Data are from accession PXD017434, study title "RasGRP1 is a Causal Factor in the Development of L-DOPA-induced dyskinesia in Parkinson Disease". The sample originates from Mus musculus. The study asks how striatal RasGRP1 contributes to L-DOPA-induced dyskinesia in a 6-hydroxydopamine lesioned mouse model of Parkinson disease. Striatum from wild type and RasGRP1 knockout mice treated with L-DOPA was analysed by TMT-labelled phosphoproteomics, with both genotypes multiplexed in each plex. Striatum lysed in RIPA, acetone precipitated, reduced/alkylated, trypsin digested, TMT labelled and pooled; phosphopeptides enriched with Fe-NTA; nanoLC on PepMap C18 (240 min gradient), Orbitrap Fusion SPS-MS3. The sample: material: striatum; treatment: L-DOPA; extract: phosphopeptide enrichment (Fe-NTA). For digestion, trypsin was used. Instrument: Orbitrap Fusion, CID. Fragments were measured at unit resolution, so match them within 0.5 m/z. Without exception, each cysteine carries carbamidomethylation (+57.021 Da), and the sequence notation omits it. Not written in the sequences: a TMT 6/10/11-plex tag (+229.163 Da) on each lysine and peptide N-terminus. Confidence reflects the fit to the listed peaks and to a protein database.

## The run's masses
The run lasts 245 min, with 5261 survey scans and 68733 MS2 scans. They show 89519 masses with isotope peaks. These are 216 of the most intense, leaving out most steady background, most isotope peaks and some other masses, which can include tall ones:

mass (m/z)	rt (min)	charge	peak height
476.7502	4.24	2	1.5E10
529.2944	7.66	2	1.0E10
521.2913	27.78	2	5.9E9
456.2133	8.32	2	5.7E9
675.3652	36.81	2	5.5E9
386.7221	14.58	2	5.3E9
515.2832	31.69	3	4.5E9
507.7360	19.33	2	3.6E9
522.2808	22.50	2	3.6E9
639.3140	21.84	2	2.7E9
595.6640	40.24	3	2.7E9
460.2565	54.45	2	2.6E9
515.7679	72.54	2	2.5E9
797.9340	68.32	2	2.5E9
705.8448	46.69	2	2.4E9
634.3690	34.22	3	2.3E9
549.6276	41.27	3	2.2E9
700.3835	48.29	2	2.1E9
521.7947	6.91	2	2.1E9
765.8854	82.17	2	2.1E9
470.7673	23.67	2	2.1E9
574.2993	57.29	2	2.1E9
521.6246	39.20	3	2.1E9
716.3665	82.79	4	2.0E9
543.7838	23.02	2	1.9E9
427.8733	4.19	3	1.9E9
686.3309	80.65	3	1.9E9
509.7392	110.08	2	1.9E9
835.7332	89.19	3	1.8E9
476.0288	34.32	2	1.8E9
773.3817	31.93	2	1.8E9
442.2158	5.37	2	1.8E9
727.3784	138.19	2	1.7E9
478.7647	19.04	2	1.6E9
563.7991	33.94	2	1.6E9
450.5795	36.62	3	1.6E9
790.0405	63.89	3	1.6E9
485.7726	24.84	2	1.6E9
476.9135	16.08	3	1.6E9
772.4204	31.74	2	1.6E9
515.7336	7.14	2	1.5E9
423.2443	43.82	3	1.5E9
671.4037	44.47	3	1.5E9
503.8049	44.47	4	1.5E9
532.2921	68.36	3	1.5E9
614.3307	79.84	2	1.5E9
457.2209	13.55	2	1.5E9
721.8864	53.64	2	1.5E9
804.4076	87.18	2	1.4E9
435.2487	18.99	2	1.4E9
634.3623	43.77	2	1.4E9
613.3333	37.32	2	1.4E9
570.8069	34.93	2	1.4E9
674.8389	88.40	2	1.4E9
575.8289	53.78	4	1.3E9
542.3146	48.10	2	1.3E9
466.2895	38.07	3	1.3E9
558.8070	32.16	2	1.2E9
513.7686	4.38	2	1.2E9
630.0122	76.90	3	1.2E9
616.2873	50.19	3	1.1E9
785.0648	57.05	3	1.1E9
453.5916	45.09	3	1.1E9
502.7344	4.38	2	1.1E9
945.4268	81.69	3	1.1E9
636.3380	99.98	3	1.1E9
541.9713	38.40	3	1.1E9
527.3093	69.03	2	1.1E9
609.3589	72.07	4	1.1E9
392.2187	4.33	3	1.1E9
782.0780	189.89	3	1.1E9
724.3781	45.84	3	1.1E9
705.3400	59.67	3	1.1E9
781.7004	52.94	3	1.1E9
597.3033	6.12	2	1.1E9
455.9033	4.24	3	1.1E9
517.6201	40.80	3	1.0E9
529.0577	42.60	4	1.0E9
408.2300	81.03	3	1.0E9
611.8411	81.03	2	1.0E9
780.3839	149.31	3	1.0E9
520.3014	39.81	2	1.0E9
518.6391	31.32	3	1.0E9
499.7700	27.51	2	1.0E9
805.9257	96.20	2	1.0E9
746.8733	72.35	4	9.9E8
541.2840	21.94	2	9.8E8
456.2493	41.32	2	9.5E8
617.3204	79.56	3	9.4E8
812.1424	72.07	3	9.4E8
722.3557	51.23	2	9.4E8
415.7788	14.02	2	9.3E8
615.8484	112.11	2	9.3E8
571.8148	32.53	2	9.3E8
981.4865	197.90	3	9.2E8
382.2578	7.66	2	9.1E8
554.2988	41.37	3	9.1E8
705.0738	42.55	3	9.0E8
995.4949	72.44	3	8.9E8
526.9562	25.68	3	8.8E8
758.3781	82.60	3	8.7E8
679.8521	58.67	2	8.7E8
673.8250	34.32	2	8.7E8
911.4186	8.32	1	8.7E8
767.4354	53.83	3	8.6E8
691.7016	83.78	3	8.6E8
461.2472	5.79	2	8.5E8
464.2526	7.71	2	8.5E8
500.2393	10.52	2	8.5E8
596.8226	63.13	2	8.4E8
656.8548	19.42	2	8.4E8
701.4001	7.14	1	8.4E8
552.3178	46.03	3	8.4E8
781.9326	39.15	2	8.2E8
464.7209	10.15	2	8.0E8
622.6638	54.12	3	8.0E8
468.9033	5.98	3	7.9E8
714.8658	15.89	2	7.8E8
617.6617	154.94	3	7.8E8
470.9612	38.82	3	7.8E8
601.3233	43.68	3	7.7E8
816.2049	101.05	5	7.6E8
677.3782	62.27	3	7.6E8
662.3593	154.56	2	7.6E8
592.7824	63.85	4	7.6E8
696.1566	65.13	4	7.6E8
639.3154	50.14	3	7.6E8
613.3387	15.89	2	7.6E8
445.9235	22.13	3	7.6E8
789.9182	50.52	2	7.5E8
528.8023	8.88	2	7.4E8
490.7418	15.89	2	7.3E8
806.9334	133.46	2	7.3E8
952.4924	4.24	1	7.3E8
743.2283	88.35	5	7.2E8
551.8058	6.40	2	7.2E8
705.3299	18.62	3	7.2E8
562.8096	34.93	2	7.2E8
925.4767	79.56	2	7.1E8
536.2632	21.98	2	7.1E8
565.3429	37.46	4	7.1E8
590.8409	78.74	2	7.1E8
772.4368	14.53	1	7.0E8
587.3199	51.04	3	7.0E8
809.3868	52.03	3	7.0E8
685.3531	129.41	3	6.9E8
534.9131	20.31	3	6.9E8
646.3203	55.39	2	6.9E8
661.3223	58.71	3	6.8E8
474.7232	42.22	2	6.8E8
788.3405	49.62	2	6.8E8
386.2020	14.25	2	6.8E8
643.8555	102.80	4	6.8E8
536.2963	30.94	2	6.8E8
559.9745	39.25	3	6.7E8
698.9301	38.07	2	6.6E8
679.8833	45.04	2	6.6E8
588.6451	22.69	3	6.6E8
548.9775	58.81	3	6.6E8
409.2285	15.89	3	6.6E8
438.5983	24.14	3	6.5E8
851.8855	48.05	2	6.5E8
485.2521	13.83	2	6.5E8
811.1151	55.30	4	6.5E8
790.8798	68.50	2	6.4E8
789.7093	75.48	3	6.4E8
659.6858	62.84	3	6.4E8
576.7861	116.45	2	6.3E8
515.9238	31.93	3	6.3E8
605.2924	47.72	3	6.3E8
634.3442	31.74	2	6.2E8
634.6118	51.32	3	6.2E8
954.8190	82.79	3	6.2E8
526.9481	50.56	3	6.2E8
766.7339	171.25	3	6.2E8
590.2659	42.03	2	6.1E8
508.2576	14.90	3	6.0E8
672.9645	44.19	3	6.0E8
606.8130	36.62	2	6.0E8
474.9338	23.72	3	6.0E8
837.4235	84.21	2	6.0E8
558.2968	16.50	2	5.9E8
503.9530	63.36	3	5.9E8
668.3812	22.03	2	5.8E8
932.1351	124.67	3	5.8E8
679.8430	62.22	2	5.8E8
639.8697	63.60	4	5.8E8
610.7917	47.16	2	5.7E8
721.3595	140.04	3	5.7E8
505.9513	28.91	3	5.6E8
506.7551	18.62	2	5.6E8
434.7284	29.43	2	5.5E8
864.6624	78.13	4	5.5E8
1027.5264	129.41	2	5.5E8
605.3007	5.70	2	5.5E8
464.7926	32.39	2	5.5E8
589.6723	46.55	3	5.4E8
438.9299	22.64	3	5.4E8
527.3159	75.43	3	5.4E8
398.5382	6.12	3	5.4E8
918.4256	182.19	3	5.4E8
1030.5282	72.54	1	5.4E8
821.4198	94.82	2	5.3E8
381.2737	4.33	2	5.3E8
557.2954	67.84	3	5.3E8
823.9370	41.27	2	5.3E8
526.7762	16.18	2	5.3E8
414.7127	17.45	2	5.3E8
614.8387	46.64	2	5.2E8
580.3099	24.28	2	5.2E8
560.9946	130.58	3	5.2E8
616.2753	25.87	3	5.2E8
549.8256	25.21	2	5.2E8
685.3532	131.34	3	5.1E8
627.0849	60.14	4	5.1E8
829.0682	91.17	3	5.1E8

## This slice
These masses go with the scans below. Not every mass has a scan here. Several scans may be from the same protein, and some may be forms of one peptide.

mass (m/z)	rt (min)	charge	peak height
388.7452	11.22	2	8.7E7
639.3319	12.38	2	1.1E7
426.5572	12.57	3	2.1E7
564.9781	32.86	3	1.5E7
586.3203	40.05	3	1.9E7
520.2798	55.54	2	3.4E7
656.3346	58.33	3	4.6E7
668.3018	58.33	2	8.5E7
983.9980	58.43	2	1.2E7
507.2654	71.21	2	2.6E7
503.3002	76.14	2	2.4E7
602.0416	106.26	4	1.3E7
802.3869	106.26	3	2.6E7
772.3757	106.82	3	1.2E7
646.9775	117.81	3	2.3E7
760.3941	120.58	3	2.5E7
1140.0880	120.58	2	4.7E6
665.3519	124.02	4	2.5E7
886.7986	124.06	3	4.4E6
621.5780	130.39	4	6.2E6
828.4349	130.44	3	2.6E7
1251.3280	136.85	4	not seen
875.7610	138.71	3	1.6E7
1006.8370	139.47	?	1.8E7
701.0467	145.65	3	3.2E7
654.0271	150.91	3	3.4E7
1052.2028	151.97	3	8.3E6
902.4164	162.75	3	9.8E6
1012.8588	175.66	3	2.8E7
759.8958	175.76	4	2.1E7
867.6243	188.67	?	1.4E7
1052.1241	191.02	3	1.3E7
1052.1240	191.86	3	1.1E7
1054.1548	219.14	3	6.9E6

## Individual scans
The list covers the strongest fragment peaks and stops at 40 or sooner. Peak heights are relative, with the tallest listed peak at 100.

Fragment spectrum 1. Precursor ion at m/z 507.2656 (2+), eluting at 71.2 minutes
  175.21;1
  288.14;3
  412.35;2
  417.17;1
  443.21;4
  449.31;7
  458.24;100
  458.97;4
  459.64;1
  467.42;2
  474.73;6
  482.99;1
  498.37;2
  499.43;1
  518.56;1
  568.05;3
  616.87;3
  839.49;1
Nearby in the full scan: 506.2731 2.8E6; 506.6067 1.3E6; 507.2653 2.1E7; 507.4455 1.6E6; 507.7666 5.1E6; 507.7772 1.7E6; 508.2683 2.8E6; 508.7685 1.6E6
Proposed sequence: no reliable match

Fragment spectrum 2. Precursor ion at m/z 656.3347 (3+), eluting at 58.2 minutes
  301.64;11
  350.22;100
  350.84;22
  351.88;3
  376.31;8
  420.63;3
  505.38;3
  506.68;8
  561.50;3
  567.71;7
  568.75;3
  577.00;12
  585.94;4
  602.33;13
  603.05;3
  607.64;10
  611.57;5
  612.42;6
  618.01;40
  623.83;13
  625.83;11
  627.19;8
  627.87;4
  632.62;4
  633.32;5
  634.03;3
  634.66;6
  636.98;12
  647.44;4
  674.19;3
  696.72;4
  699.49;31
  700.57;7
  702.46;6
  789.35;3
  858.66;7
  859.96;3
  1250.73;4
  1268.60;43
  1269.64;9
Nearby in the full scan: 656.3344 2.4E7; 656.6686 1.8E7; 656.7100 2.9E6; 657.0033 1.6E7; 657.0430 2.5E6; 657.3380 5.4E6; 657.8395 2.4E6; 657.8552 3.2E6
Proposed sequence: GTSQVSS[Phospho]PSQPPEK, 0.95
From: [F-actin]-monooxygenase MICAL3 (Mical3, Q8CJ19)
Peak identities: 301.64 [y3++]; 350.22 [y4++]; 376.31 [y1]; 505.38 [y2]; 506.68 [y7++]; 585.94 [b10-H3PO4++]; 602.33 [y3]; 623.83 [p-H3PO4+++]; 625.83 [b10-H2O++]; 633.32 [y9++]; 634.03 [y10-H3PO4++]; 699.49 [y4]; 700.57 [y4 isotope]; 702.46 [b5]; 789.35 [b6]; 1268.60 [b10]; 1269.64 [b10 isotope]

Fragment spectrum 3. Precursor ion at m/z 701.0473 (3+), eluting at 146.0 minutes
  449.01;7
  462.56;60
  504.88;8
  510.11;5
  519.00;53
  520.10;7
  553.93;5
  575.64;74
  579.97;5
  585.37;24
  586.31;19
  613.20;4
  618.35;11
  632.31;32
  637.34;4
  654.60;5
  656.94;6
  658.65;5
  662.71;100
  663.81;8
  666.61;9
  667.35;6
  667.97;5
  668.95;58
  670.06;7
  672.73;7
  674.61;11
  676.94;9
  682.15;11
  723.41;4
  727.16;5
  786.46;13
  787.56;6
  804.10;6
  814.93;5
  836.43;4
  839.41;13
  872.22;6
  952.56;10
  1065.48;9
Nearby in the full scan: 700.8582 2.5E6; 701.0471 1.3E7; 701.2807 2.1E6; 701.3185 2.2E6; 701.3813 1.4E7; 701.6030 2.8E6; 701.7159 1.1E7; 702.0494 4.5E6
Proposed sequence: LVSQEHLLLSS[Phospho]PEALR, 0.75; LVSQEHLLLS[Phospho]SPEALR, 0.25
Too few site-determining ions to place the modification firmly.
From: Protein shisa-7 (Shisa7, Q8C3Q5)
Peak identities for the leading candidate: 462.56 [b6++]; 519.00 [b7++]; 575.64 [b8++]; 585.37 [y5]; 632.31 [b9++]; 666.61 [b10-H2O++]; 786.46 [b5]; 787.56 [b5 isotope]; 839.41 [y7]; 872.22 [b13++]; 952.56 [y8]; 1065.48 [y9]

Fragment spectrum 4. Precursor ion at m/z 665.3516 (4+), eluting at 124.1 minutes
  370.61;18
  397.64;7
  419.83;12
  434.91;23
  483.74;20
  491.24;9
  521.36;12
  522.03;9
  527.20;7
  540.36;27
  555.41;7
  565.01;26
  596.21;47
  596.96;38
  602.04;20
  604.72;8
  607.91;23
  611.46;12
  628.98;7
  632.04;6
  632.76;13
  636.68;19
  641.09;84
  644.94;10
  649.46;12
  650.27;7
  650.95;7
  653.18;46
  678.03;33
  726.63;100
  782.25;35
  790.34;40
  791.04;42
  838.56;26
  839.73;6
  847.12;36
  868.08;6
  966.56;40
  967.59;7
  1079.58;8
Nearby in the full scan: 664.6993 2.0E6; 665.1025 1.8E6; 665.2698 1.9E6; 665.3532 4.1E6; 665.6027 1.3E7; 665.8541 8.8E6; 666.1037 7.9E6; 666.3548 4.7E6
Proposed sequence: QGT[Phospho]LEQLQFIPGHHLPQHLR, 0.99
From: Protein shisa-7 (Shisa7, Q8C3Q5)
Peak identities: 419.83 [b5++]; 540.36 [b7++]; 555.41 [b8-H3PO4++]; 596.21 [b3 or y10++]; 607.91 [y15+++]; 611.46 [b4-H3PO4]; 628.98 [b9-H3PO4++]; 632.76 [b14+++]; 641.09 [p-H3PO4++++]; 650.95 [y16+++]; 653.18 [y11++]; 678.03 [b9++]; 726.63 [y12++]; 790.34 [y13++]; 838.56 [b5]; 839.73 [b5 isotope]; 847.12 [y14++]; 966.56 [b6]; 967.59 [b6 isotope]; 1079.58 [b7]

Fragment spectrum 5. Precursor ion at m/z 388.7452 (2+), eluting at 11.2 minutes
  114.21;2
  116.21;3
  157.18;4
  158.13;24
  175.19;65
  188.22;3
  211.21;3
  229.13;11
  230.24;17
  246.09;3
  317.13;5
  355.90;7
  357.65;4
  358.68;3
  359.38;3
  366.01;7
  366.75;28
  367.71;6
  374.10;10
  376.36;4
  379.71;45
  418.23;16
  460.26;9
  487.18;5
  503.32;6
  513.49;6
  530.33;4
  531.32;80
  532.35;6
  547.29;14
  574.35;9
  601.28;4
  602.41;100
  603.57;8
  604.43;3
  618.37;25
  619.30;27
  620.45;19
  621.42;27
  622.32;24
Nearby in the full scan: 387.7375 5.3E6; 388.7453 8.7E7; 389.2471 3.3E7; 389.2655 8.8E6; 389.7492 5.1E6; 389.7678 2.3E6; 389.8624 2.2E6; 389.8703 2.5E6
Proposed sequence: none found

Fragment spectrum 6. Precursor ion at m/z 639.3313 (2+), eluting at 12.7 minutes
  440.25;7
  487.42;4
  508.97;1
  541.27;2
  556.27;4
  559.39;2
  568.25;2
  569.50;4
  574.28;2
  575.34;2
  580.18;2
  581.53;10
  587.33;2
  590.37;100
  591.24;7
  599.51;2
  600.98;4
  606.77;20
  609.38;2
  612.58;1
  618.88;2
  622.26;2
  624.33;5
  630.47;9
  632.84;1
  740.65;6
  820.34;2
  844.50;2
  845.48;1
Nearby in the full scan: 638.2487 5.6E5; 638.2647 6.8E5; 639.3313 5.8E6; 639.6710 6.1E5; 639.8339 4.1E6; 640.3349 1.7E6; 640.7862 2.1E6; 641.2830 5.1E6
Proposed sequence: RTS[Phospho]PSPPAR, 0.55; RTSPS[Phospho]PPAR, 0.35
Too few site-determining ions to place the modification firmly.
From: Coiled-coil domain-containing protein 177 (Ccdc177, Q3UHB8)
Peak identities for the leading candidate: 440.25 [y4]; 487.42 [b2]; 556.27 [b3-H3PO4]; 590.37 [p-H3PO4++]; 624.33 [y6]; 630.47 [p-H2O++]; 820.34 [b5-H2O]

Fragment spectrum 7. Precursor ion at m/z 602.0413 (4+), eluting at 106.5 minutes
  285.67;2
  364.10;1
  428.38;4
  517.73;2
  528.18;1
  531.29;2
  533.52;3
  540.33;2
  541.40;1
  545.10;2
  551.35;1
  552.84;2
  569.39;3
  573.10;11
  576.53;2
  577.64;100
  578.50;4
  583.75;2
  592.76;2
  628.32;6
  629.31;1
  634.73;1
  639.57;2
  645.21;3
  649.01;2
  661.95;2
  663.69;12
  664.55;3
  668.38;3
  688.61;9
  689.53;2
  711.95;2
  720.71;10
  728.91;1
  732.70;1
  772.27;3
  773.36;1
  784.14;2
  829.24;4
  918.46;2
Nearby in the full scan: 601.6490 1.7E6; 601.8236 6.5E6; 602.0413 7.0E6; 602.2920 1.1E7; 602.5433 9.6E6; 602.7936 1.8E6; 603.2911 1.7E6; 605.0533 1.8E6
Proposed sequence: SFSLGDLS[Phospho]HSPQTAQHVER, 0.50; SFSLGDLSHS[Phospho]PQTAQHVER, 0.25; SFSLGDLSHSPQT[Phospho]AQHVER, 0.10
Too few site-determining ions to place the modification firmly.
From: Coiled-coil domain-containing protein 177 (Ccdc177, Q3UHB8)
Peak identities for the leading candidate: 540.33 [y4]; 577.64 [p-H3PO4++++]; 668.38 [y5]; 720.71 [y12-NH3++]

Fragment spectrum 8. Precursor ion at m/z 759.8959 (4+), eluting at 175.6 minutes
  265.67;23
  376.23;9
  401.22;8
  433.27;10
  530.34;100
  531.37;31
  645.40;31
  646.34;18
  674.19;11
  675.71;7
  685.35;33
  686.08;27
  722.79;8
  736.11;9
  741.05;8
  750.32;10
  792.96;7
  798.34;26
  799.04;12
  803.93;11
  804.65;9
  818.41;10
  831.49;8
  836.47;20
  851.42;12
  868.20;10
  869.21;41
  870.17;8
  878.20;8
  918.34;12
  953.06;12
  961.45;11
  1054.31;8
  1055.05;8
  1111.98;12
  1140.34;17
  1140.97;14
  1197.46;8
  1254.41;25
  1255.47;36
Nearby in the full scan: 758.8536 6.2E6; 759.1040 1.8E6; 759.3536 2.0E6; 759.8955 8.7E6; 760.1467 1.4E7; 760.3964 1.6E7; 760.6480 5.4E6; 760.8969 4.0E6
Proposed sequence: VLTPTQVMNRPSS[Phospho]ISWDGLDPGK, 0.40; VLTPTQVMNRPS[Phospho]SISWDGLDPGK, 0.30; VLTPTQVMNRPSSIS[Phospho]WDGLDPGK, 0.25
Too few site-determining ions to place the modification firmly.
From: Phosphatidylethanolamine-binding protein 1 (Pebp1, P70296)
Peak identities for the leading candidate: 265.67 [y3++]; 376.23 [y1]; 433.27 [y2]; 530.34 [y3]; 531.37 [y3 isotope]; 645.40 [y4]; 685.35 [b10++]; 851.42 [b6-H2O]; 961.45 [b15++]; 1054.31 [b16++]; 1111.98 [b17++]; 1140.34 [b18++]; 1254.41 [b20++]

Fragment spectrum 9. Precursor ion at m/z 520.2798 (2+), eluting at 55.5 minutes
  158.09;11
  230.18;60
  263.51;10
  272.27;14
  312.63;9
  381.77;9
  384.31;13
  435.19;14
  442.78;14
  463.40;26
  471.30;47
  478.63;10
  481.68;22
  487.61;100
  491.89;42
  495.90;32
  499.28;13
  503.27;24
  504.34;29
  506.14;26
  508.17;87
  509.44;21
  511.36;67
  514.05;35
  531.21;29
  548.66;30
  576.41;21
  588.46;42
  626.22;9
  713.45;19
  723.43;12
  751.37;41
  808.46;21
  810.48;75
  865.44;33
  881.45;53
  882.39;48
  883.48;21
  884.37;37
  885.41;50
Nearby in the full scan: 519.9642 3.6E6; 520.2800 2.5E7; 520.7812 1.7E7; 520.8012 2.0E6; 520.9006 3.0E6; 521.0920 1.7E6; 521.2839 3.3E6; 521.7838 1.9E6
Proposed sequence: no peptide assigned

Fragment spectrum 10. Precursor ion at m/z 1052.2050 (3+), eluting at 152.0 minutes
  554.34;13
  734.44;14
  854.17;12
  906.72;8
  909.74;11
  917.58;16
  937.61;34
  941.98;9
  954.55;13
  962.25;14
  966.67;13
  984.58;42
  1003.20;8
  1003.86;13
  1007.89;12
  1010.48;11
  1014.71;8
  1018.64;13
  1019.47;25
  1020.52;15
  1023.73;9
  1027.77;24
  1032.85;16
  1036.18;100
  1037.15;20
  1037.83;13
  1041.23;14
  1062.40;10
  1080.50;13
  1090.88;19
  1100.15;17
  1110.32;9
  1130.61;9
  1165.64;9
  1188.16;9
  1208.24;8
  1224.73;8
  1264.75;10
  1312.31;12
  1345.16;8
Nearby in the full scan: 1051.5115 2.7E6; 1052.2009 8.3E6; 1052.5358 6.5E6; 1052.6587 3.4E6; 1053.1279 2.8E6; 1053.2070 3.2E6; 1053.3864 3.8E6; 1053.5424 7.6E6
Proposed sequence: unknown

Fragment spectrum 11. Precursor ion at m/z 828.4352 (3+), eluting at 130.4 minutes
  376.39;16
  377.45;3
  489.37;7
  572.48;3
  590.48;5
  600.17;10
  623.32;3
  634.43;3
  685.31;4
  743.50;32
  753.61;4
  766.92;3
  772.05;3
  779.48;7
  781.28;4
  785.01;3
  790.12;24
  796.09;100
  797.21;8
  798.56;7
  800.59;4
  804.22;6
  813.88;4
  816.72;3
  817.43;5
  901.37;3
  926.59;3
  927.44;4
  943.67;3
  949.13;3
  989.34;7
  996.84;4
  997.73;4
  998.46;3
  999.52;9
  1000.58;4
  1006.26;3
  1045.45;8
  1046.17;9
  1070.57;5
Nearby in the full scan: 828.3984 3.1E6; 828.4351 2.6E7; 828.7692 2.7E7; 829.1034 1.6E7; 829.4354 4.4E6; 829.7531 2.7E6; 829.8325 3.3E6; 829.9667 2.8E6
Proposed sequence: AAAELLQSQGSQAGGS[Phospho]QTLK, 0.90
From: Septin-6 (Septin6, Q9R1T4)
Peak identities: 376.39 [y1]; 377.45 [y1 isotope]; 489.37 [y2]; 590.48 [y3]; 600.17 [b10++ or y9++]; 779.48 [y13++]; 796.09 [p-H3PO4+++]; 798.56 [b6]; 926.59 [b7]; 949.13 [b18-H3PO4++]; 999.52 [y7]; 1000.58 [y7 isotope]; 1045.45 [b19-H2O++]; 1070.57 [y8]

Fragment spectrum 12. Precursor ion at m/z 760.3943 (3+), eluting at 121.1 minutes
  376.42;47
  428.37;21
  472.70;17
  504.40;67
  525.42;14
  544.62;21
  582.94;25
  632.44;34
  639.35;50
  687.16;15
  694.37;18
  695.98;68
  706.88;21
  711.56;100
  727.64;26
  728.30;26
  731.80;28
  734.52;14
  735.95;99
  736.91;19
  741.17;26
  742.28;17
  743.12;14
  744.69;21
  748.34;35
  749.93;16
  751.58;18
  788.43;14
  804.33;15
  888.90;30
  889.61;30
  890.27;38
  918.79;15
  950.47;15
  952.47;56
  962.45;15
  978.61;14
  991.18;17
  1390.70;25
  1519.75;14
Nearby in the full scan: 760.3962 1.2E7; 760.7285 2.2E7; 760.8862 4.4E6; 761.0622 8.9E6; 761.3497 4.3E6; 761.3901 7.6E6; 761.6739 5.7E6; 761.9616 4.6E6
Proposed sequence: AAS[Phospho]PPASASDLIEQQQK, 0.85
From: Striatin-interacting protein 1 (Strip1, Q8C079)
Peak identities: 376.42 [y1]; 472.70 [b8-H2O++]; 504.40 [y2]; 525.42 [b9++]; 582.94 [b10++]; 632.44 [y3]; 639.35 [b11++]; 687.16 [b12-H2O++]; 695.98 [b12++]; 711.56 [b13-H3PO4++]; 751.58 [b13-H2O++]; 804.33 [b6]; 888.90 [b15++]; 889.61 [y5]; 952.47 [b16++]; 962.45 [b8]; 1390.70 [b12]; 1519.75 [b13]

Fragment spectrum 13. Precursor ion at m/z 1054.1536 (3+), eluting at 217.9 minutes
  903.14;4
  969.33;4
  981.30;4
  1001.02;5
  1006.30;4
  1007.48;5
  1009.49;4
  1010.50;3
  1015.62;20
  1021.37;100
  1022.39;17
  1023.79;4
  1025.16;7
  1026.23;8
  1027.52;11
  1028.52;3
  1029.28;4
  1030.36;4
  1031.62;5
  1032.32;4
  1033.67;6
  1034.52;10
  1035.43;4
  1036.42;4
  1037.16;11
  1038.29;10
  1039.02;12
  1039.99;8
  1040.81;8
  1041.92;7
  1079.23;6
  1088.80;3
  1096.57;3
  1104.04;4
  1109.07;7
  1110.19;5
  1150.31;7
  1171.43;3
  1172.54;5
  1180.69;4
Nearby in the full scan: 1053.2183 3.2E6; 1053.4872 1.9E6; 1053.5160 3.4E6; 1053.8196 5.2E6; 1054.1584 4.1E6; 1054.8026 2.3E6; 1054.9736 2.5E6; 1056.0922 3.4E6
Proposed sequence: no confident match

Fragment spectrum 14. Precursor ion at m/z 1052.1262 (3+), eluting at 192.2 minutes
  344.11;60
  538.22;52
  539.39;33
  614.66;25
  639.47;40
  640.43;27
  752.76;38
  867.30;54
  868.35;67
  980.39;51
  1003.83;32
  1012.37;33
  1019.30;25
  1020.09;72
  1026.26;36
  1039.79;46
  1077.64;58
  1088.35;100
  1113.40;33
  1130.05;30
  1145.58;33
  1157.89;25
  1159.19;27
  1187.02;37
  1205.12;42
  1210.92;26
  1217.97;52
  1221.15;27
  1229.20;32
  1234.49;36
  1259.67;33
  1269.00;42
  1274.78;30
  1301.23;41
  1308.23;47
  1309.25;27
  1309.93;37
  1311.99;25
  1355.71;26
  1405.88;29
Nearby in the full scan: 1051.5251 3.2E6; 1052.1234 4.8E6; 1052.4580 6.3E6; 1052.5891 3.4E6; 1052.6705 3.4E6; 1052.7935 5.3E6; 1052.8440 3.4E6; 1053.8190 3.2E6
Proposed sequence: NPPPQDYESDDES[Phospho]YEVLDLTEYAR, 0.45; NPPPQDYES[Phospho]DDESYEVLDLTEYAR, 0.25; NPPPQDY[Phospho]ESDDESYEVLDLTEYAR, 0.15; NPPPQDYESDDESY[Phospho]EVLDLTEYAR, 0.05
Too few site-determining ions to place the modification firmly.
From: FUN14 domain-containing protein 1 (Fundc1, Q9DB70)
Peak identities for the leading candidate: 344.11 [b1]; 538.22 [y4 or b3]; 867.30 [y7]; 980.39 [y8]; 1019.30 [p-H3PO4+++]; 1088.35 [b16++]; 1130.05 [y18-H2O++]; 1405.88 [y23++ or b22-H3PO4++]

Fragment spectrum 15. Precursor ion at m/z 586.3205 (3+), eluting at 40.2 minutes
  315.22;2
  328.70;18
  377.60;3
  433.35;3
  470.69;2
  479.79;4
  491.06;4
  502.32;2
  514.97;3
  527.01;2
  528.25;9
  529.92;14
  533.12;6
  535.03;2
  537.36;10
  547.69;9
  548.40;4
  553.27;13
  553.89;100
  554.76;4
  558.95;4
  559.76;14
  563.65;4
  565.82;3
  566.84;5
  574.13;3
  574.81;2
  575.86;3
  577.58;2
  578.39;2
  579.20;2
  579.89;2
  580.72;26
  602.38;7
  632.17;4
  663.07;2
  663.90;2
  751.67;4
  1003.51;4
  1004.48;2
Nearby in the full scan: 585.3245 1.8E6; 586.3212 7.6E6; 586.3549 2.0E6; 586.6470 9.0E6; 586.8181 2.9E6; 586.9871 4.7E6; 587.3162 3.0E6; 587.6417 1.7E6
Proposed sequence: no confident match

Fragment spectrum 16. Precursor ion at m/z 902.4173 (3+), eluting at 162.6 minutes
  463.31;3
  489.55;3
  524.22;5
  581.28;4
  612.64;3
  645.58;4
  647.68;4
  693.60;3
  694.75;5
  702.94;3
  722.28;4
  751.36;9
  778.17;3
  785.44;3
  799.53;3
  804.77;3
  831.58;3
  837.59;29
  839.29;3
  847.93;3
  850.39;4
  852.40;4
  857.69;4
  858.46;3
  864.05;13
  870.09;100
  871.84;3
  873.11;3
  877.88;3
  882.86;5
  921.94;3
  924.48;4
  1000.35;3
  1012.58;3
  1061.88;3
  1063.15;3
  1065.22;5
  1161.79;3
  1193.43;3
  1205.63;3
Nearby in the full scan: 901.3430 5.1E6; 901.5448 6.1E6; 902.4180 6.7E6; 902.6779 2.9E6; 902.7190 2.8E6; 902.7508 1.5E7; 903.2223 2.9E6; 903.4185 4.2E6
Proposed sequence: QLHIEGAS[Phospho]LELS[Phospho]DDDTESK, 0.90; QLHIEGAS[Phospho]LELSDDDT[Phospho]ESK, 0.05
Too few site-determining ions to place the modification firmly.
From: Myosin-10 (Myh10, Q61879)
Peak identities for the leading candidate: 463.31 [y2]; 645.58 [b10-H3PO4++]; 751.36 [b11++]; 785.44 [b12-H3PO4++]; 850.39 [b5]; 864.05 [y12++]; 870.09 [p-H3PO4+++]; 1205.63 [y8]

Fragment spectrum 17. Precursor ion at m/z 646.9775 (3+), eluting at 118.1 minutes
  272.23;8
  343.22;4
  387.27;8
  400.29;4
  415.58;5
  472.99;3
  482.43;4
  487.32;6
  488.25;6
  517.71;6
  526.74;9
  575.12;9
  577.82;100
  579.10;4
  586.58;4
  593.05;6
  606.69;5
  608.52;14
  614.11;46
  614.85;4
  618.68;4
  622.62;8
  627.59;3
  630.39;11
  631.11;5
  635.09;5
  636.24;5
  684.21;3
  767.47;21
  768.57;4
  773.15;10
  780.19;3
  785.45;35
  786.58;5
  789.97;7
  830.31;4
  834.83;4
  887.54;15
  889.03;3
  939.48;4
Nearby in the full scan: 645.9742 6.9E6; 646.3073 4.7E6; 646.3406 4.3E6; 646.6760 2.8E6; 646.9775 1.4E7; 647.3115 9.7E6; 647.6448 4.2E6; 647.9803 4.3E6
Proposed sequence: SS[Phospho]SLTPGLGGPDSMAPR, 0.40; SSS[Phospho]LTPGLGGPDSMAPR, 0.35; S[Phospho]SSLTPGLGGPDSMAPR, 0.20; SSSLT[Phospho]PGLGGPDSMAPR, 0.05
Too few site-determining ions to place the modification firmly.
From: Protein shisa-7 (Shisa7, Q8C3Q5)
Peak identities for the leading candidate: 272.23 [y2]; 343.22 [y3]; 387.27 [y7++]; 526.74 [b8++]; 575.12 [b10-H2O++]; 577.82 [y12++]; 614.11 [p-H3PO4+++]; 767.47 [b5-H2O]; 768.57 [b5-H2O isotope]; 773.15 [y7]; 785.45 [b5]; 786.58 [b5 isotope]; 830.31 [y8]; 887.54 [y9]; 939.48 [b7]

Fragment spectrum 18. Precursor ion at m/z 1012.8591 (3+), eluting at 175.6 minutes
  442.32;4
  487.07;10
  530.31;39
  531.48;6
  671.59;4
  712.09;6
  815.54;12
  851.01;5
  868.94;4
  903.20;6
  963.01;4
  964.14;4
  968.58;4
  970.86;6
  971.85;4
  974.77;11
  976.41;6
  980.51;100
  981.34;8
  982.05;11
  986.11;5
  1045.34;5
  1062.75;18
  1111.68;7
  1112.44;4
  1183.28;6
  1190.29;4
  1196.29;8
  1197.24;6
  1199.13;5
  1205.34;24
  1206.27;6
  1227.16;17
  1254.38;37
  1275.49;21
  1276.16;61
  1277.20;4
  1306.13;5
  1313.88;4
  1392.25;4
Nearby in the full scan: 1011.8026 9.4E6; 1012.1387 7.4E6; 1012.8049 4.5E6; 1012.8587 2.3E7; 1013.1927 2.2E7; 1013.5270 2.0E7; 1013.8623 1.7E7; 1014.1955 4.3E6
Proposed sequence: VLTPTQVMNRPSSIS[Phospho]WDGLDPGK, 0.45; VLTPTQVMNRPSS[Phospho]ISWDGLDPGK, 0.25; VLTPTQVMNRPS[Phospho]SISWDGLDPGK, 0.20
Too few site-determining ions to place the modification firmly.
From: Phosphatidylethanolamine-binding protein 1 (Pebp1, P70296)
Peak identities for the leading candidate: 442.32 [b2]; 530.31 [y3]; 531.48 [y3 isotope]; 815.54 [y6]; 968.58 [b7]; 980.51 [p-H3PO4+++]; 986.11 [y16-H3PO4++]; 1062.75 [b17-H3PO4++]; 1111.68 [b17++]; 1205.34 [b20-H3PO4++]; 1254.38 [b20++]

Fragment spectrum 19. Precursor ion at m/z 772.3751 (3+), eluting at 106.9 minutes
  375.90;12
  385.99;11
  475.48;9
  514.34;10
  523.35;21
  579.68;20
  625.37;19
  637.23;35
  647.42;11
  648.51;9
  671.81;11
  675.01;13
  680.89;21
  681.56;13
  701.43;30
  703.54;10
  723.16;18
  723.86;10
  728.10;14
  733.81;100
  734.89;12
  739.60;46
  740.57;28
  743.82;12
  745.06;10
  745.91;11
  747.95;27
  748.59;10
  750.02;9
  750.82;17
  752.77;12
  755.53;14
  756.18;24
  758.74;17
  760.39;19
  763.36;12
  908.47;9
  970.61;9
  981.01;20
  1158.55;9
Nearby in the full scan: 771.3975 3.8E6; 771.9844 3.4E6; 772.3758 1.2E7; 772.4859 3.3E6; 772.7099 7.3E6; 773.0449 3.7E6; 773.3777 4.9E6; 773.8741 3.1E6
Proposed sequence: MHGGTGFAGIDSSS[Phospho]PEVK, 0.70; MHGGTGFAGIDS[Phospho]SSPEVK, 0.10; MHGGTGFAGIDSS[Phospho]SPEVK, 0.05
Too few site-determining ions to place the modification firmly.
From: Poly(rC)-binding protein 1 (Pcbp1, P60335)
Peak identities for the leading candidate: 385.99 [b6++ or y5-H3PO4++]; 475.48 [y2]; 514.34 [b9-H2O++]; 523.35 [b9++]; 579.68 [b10++ or y8++]; 637.23 [b11++]; 671.81 [b12-H2O++]; 680.89 [b12++]; 701.43 [y4]; 739.60 [p-H3PO4+++]; 970.61 [b17++ or b8-H2O]; 1158.55 [b10]

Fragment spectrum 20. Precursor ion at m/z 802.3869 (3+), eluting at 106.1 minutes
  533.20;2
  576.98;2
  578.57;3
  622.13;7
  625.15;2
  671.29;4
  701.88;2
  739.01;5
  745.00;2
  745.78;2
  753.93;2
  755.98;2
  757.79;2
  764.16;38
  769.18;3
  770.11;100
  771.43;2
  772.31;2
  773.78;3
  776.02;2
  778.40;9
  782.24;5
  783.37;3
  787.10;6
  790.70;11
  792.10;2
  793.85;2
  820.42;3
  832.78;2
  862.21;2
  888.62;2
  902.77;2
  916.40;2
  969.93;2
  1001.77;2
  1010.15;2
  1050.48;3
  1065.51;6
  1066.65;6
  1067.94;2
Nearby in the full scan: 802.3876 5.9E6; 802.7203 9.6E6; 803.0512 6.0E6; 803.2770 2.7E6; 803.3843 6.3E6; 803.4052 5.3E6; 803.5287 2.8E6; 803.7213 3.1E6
Proposed sequence: S[Phospho]FSLGDLSHSPQTAQHVER, 0.30; SFS[Phospho]LGDLSHSPQTAQHVER, 0.25; SFSLGDLSHS[Phospho]PQTAQHVER, 0.20; SFSLGDLS[Phospho]HSPQTAQHVER, 0.15
Too few site-determining ions to place the modification firmly.
From: Coiled-coil domain-containing protein 177 (Ccdc177, Q3UHB8)
Peak identities for the leading candidate: 576.98 [y10++]; 578.57 [b9-H3PO4++]; 622.13 [b10-H3PO4++]; 770.11 [p-H3PO4+++]; 820.42 [b14-H3PO4++]; 916.40 [b6]; 1065.51 [y9]

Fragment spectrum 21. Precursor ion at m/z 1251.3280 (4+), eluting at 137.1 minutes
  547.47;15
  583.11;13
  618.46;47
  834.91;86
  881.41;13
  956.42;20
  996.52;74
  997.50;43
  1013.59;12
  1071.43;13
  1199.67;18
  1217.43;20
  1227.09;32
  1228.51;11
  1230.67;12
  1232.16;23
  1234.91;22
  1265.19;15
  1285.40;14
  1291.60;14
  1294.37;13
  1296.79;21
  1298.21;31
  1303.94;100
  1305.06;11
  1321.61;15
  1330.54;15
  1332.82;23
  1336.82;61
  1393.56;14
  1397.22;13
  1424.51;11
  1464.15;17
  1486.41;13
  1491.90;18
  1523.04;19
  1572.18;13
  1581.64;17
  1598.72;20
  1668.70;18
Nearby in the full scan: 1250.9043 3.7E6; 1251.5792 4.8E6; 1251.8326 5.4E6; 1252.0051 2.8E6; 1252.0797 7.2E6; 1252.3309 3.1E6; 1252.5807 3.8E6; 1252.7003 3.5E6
Proposed sequence: TASEPPLAPPVS[Phospho]EEEDEEEEEEEDDNEPPPVIAPRPEHTK, 0.75; TAS[Phospho]EPPLAPPVSEEEDEEEEEEEDDNEPPPVIAPRPEHTK, 0.05
Too few site-determining ions to place the modification firmly.
From: Serine/threonine-protein kinase PAK 3 (Pak3, Q61036)
Peak identities for the leading candidate: 547.47 [y7++ or b9++]; 583.11 [y8++]; 618.46 [b4]; 834.91 [y13++]; 996.52 [y6 or b8]; 1013.59 [y16++]; 1227.09 [p-H3PO4++++]; 1303.94 [y31+++ or y32-H3PO4+++]; 1393.56 [y22++]; 1523.04 [y24++]

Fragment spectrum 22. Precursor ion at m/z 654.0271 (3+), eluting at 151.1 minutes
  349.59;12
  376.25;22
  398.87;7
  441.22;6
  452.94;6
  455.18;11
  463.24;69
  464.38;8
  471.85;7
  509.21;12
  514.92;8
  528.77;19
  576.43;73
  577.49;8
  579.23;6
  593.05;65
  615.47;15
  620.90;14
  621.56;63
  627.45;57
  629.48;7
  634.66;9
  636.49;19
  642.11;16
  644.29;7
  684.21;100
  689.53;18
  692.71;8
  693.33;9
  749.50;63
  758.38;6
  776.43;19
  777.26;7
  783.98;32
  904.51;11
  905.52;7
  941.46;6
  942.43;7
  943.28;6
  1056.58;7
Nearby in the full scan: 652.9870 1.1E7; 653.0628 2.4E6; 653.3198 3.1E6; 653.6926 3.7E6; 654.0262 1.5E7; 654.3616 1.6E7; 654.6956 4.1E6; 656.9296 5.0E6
Proposed sequence: RNS[Phospho]ELFQSLISK, 0.99
From: BTB/POZ domain-containing protein KCTD8 (Kctd8, Q50H33)
Peak identities: 349.59 [b4-H3PO4++]; 376.25 [y1]; 398.87 [b4++]; 452.94 [y6++]; 455.18 [b5++]; 463.24 [y2]; 464.38 [y2 isotope]; 528.77 [b6++]; 576.43 [y3]; 577.49 [y3 isotope]; 593.05 [b7++]; 621.56 [p-H3PO4+++]; 627.45 [b8-H2O++]; 636.49 [b8++]; 644.29 [b9-H3PO4++]; 689.53 [y4]; 693.33 [b9++]; 749.50 [b10++]; 758.38 [y5-H2O]; 776.43 [y5]; 777.26 [y5 isotope]; 783.98 [b11-H2O++]; 904.51 [y6]; 905.52 [y6 isotope]; 1056.58 [b6]

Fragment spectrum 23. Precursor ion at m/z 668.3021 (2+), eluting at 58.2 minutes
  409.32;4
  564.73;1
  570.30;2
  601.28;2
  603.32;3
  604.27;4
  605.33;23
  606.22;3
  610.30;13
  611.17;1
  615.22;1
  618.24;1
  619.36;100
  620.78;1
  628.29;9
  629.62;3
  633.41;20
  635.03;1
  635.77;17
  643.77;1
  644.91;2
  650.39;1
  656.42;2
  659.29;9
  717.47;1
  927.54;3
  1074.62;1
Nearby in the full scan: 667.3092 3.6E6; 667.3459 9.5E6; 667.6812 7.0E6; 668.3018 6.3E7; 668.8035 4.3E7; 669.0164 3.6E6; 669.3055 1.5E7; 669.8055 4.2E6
Proposed sequence: SCSS[Phospho]PVFSR, 0.85; SCS[Phospho]SPVFSR, 0.05; S[Phospho]CSSPVFSR, 0.05
Too few site-determining ions to place the modification firmly.
From: Copine-6 (Cpne6, Q9Z140)
Peak identities for the leading candidate: 409.32 [y3]; 605.33 [y5]; 606.22 [y5 isotope]; 619.36 [p-H3PO4++]; 633.41 [b4-H3PO4]; 659.29 [p-H2O++]; 927.54 [b6]

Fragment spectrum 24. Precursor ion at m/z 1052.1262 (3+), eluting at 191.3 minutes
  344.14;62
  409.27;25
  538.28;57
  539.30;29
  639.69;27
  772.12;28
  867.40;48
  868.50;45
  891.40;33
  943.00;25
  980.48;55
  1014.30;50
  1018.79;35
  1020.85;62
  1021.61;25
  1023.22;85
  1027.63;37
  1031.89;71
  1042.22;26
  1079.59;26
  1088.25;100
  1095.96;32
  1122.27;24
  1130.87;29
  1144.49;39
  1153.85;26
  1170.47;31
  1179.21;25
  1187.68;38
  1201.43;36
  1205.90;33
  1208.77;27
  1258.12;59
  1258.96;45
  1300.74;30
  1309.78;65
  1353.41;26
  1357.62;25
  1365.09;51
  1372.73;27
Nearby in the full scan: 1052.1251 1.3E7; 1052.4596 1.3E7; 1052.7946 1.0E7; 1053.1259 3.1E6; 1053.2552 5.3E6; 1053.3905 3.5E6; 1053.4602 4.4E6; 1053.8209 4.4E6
Proposed sequence: NPPPQDYESDDES[Phospho]YEVLDLTEYAR, 0.50; NPPPQDYESDDESY[Phospho]EVLDLTEYAR, 0.20; NPPPQDYES[Phospho]DDESYEVLDLTEYAR, 0.15
Too few site-determining ions to place the modification firmly.
From: FUN14 domain-containing protein 1 (Fundc1, Q9DB70)
Peak identities for the leading candidate: 344.14 [b1]; 409.27 [y3]; 538.28 [y4 or b3]; 867.40 [y7]; 980.48 [y8]; 1079.59 [y9]; 1088.25 [b16++]; 1095.96 [b17-H3PO4++]; 1144.49 [b17++]; 1170.47 [b8]; 1208.77 [y10]; 1357.62 [y22++]; 1372.73 [b10]

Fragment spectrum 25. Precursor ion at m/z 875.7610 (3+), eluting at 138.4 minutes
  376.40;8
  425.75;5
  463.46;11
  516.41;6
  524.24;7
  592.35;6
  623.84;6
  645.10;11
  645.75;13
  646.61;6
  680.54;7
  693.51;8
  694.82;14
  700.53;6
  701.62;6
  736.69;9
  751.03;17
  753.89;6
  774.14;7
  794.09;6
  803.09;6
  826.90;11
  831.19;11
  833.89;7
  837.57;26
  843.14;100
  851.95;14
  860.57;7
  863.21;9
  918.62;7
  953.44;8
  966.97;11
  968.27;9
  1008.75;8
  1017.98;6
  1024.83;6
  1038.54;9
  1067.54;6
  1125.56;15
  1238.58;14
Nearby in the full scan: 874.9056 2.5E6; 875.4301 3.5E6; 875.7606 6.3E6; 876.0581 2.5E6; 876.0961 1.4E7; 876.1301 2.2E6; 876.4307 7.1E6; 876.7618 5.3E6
Against scan 16, this peptide measures about 79.97 Da lighter. Shared peaks include scan 16's b11++ and y2. Shifted by that mass: that scan's y8 to 1125.56.
Proposed sequence: QLHIEGAS[Phospho]LELSDDDTESK, 0.99
From: Myosin-10 (Myh10, Q61879)
Peak identities: 376.40 [y1]; 425.75 [b5++]; 463.46 [y2]; 524.24 [b8-H3PO4++]; 592.35 [y3]; 645.75 [b10-H3PO4++]; 693.51 [y4]; 694.82 [b10++]; 751.03 [b11++]; 803.09 [b13-H3PO4++]; 843.14 [p-H3PO4+++]; 851.95 [b13++]; 860.57 [b14-H3PO4++]; 966.97 [b15++]; 1008.75 [b16-H2O++]; 1038.54 [y7]; 1125.56 [y8]; 1238.58 [y9]

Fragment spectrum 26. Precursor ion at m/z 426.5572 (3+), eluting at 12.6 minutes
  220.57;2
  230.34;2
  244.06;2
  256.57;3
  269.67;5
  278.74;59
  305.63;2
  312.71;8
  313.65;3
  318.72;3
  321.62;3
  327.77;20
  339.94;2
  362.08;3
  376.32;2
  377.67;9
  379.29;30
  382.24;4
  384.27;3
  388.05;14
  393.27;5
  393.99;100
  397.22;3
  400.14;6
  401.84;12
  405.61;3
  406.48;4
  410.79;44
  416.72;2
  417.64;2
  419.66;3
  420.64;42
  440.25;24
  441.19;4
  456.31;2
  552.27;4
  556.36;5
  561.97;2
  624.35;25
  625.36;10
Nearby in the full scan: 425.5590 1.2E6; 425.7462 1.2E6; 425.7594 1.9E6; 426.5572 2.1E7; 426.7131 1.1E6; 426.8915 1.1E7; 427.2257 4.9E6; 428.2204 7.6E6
Proposed sequence: RTS[Phospho]PSPPAR, 0.95
From: Coiled-coil domain-containing protein 177 (Ccdc177, Q3UHB8)
Peak identities: 278.74 [b3-H3PO4++]; 312.71 [y6++]; 393.99 [p-H3PO4+++]; 410.79 [b5-H2O++]; 420.64 [p-H2O+++]; 440.25 [y4]; 441.19 [y4 isotope]; 552.27 [b8++]; 556.36 [b3-H3PO4]; 624.35 [y6]; 625.36 [y6 isotope]

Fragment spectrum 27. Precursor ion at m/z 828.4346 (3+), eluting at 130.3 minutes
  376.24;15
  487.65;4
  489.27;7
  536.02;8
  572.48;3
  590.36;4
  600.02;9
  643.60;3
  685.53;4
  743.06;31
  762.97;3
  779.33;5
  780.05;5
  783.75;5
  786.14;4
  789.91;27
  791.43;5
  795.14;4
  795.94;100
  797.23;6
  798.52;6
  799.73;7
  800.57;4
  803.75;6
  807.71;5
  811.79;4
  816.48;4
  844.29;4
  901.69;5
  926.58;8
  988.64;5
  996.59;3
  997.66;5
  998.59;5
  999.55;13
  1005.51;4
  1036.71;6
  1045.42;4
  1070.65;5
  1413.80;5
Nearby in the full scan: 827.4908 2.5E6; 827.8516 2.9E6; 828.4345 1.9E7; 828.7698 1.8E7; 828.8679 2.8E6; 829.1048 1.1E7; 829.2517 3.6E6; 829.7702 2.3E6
Same precursor as scan 11 and at about the same time. Shared peaks include that scan's b6, b7, y1, y2, y3, y7, y8 and y13++.
Proposed sequence: AAAELLQSQGSQAGGS[Phospho]QTLK, 0.95
From: Septin-6 (Septin6, Q9R1T4)
Peak identities: 376.24 [y1]; 489.27 [y2]; 590.36 [y3]; 600.02 [b10++ or y9++]; 685.53 [b5]; 743.06 [b13++]; 779.33 [y13++]; 795.94 [p-H3PO4+++]; 798.52 [b6]; 901.69 [y7-H3PO4]; 926.58 [b7]; 996.59 [b8-NH3]; 999.55 [y7]; 1005.51 [b19-H3PO4++]; 1070.65 [y8]; 1413.80 [b12]

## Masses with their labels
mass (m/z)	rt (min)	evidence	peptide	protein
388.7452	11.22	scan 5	unlabelled	-
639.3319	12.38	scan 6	RTS[Phospho]PSPPAR (site uncertain)	Ccdc177
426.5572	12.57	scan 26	RTS[Phospho]PSPPAR	Ccdc177
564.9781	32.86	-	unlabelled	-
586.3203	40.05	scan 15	unlabelled	-
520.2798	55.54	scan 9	unlabelled	-
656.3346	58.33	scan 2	GTSQVSS[Phospho]PSQPPEK	Mical3
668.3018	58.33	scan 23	SCSS[Phospho]PVFSR (site uncertain)	Cpne6
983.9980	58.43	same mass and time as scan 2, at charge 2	GTSQVSS[Phospho]PSQPPEK	Mical3
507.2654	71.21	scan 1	unlabelled	-
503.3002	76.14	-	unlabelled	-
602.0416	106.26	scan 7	SFSLGDLS[Phospho]HSPQTAQHVER (site uncertain)	Ccdc177
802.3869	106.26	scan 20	S[Phospho]FSLGDLSHSPQTAQHVER (site uncertain)	Ccdc177
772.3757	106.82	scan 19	MHGGTGFAGIDSSS[Phospho]PEVK (site uncertain)	Pcbp1
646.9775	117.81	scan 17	SS[Phospho]SLTPGLGGPDSMAPR (site uncertain)	Shisa7
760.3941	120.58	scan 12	AAS[Phospho]PPASASDLIEQQQK	Strip1
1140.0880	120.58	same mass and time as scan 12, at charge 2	AAS[Phospho]PPASASDLIEQQQK	Strip1
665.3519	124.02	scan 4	QGT[Phospho]LEQLQFIPGHHLPQHLR	Shisa7
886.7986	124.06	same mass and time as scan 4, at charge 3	QGT[Phospho]LEQLQFIPGHHLPQHLR	Shisa7
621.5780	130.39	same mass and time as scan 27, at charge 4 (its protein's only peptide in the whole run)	AAAELLQSQGSQAGGS[Phospho]QTLK	Septin6 (rests on one peptide)
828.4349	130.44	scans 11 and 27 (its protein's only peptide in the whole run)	AAAELLQSQGSQAGGS[Phospho]QTLK	Septin6 (rests on one peptide)
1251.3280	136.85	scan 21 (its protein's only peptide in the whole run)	TASEPPLAPPVS[Phospho]EEEDEEEEEEEDDNEPPPVIAPRPEHTK (site uncertain)	Pak3 (rests on one peptide)
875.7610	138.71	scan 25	QLHIEGAS[Phospho]LELSDDDTESK	Myh10
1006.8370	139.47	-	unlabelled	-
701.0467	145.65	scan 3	LVSQEHLLLSS[Phospho]PEALR (site uncertain)	Shisa7
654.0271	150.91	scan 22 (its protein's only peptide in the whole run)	RNS[Phospho]ELFQSLISK	Kctd8 (rests on one peptide)
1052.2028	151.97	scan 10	unlabelled	-
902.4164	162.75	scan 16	QLHIEGAS[Phospho]LELS[Phospho]DDDTESK (site uncertain)	Myh10
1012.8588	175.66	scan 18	VLTPTQVMNRPSSIS[Phospho]WDGLDPGK (site uncertain)	Pebp1
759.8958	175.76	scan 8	VLTPTQVMNRPSS[Phospho]ISWDGLDPGK (site uncertain)	Pebp1
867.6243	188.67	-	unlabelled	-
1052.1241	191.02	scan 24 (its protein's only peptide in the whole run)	NPPPQDYESDDES[Phospho]YEVLDLTEYAR (site uncertain)	Fundc1 (rests on one peptide)
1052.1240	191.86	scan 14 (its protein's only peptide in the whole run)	NPPPQDYESDDES[Phospho]YEVLDLTEYAR (site uncertain)	Fundc1 (rests on one peptide)
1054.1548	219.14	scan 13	unlabelled	-

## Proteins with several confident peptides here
- Scans 3, 4 and 17: 3 peptides of Protein shisa-7 (Shisa7, Q8C3Q5). These scans cover residues 248-264, 428-443 and 530-549 of its 558 residues.
- Scans 6, 7, 20 and 26: 2 peptides of Coiled-coil domain-containing protein 177 (Ccdc177, Q3UHB8). These scans cover residues 207-215 and 301-319 of its 706 residues.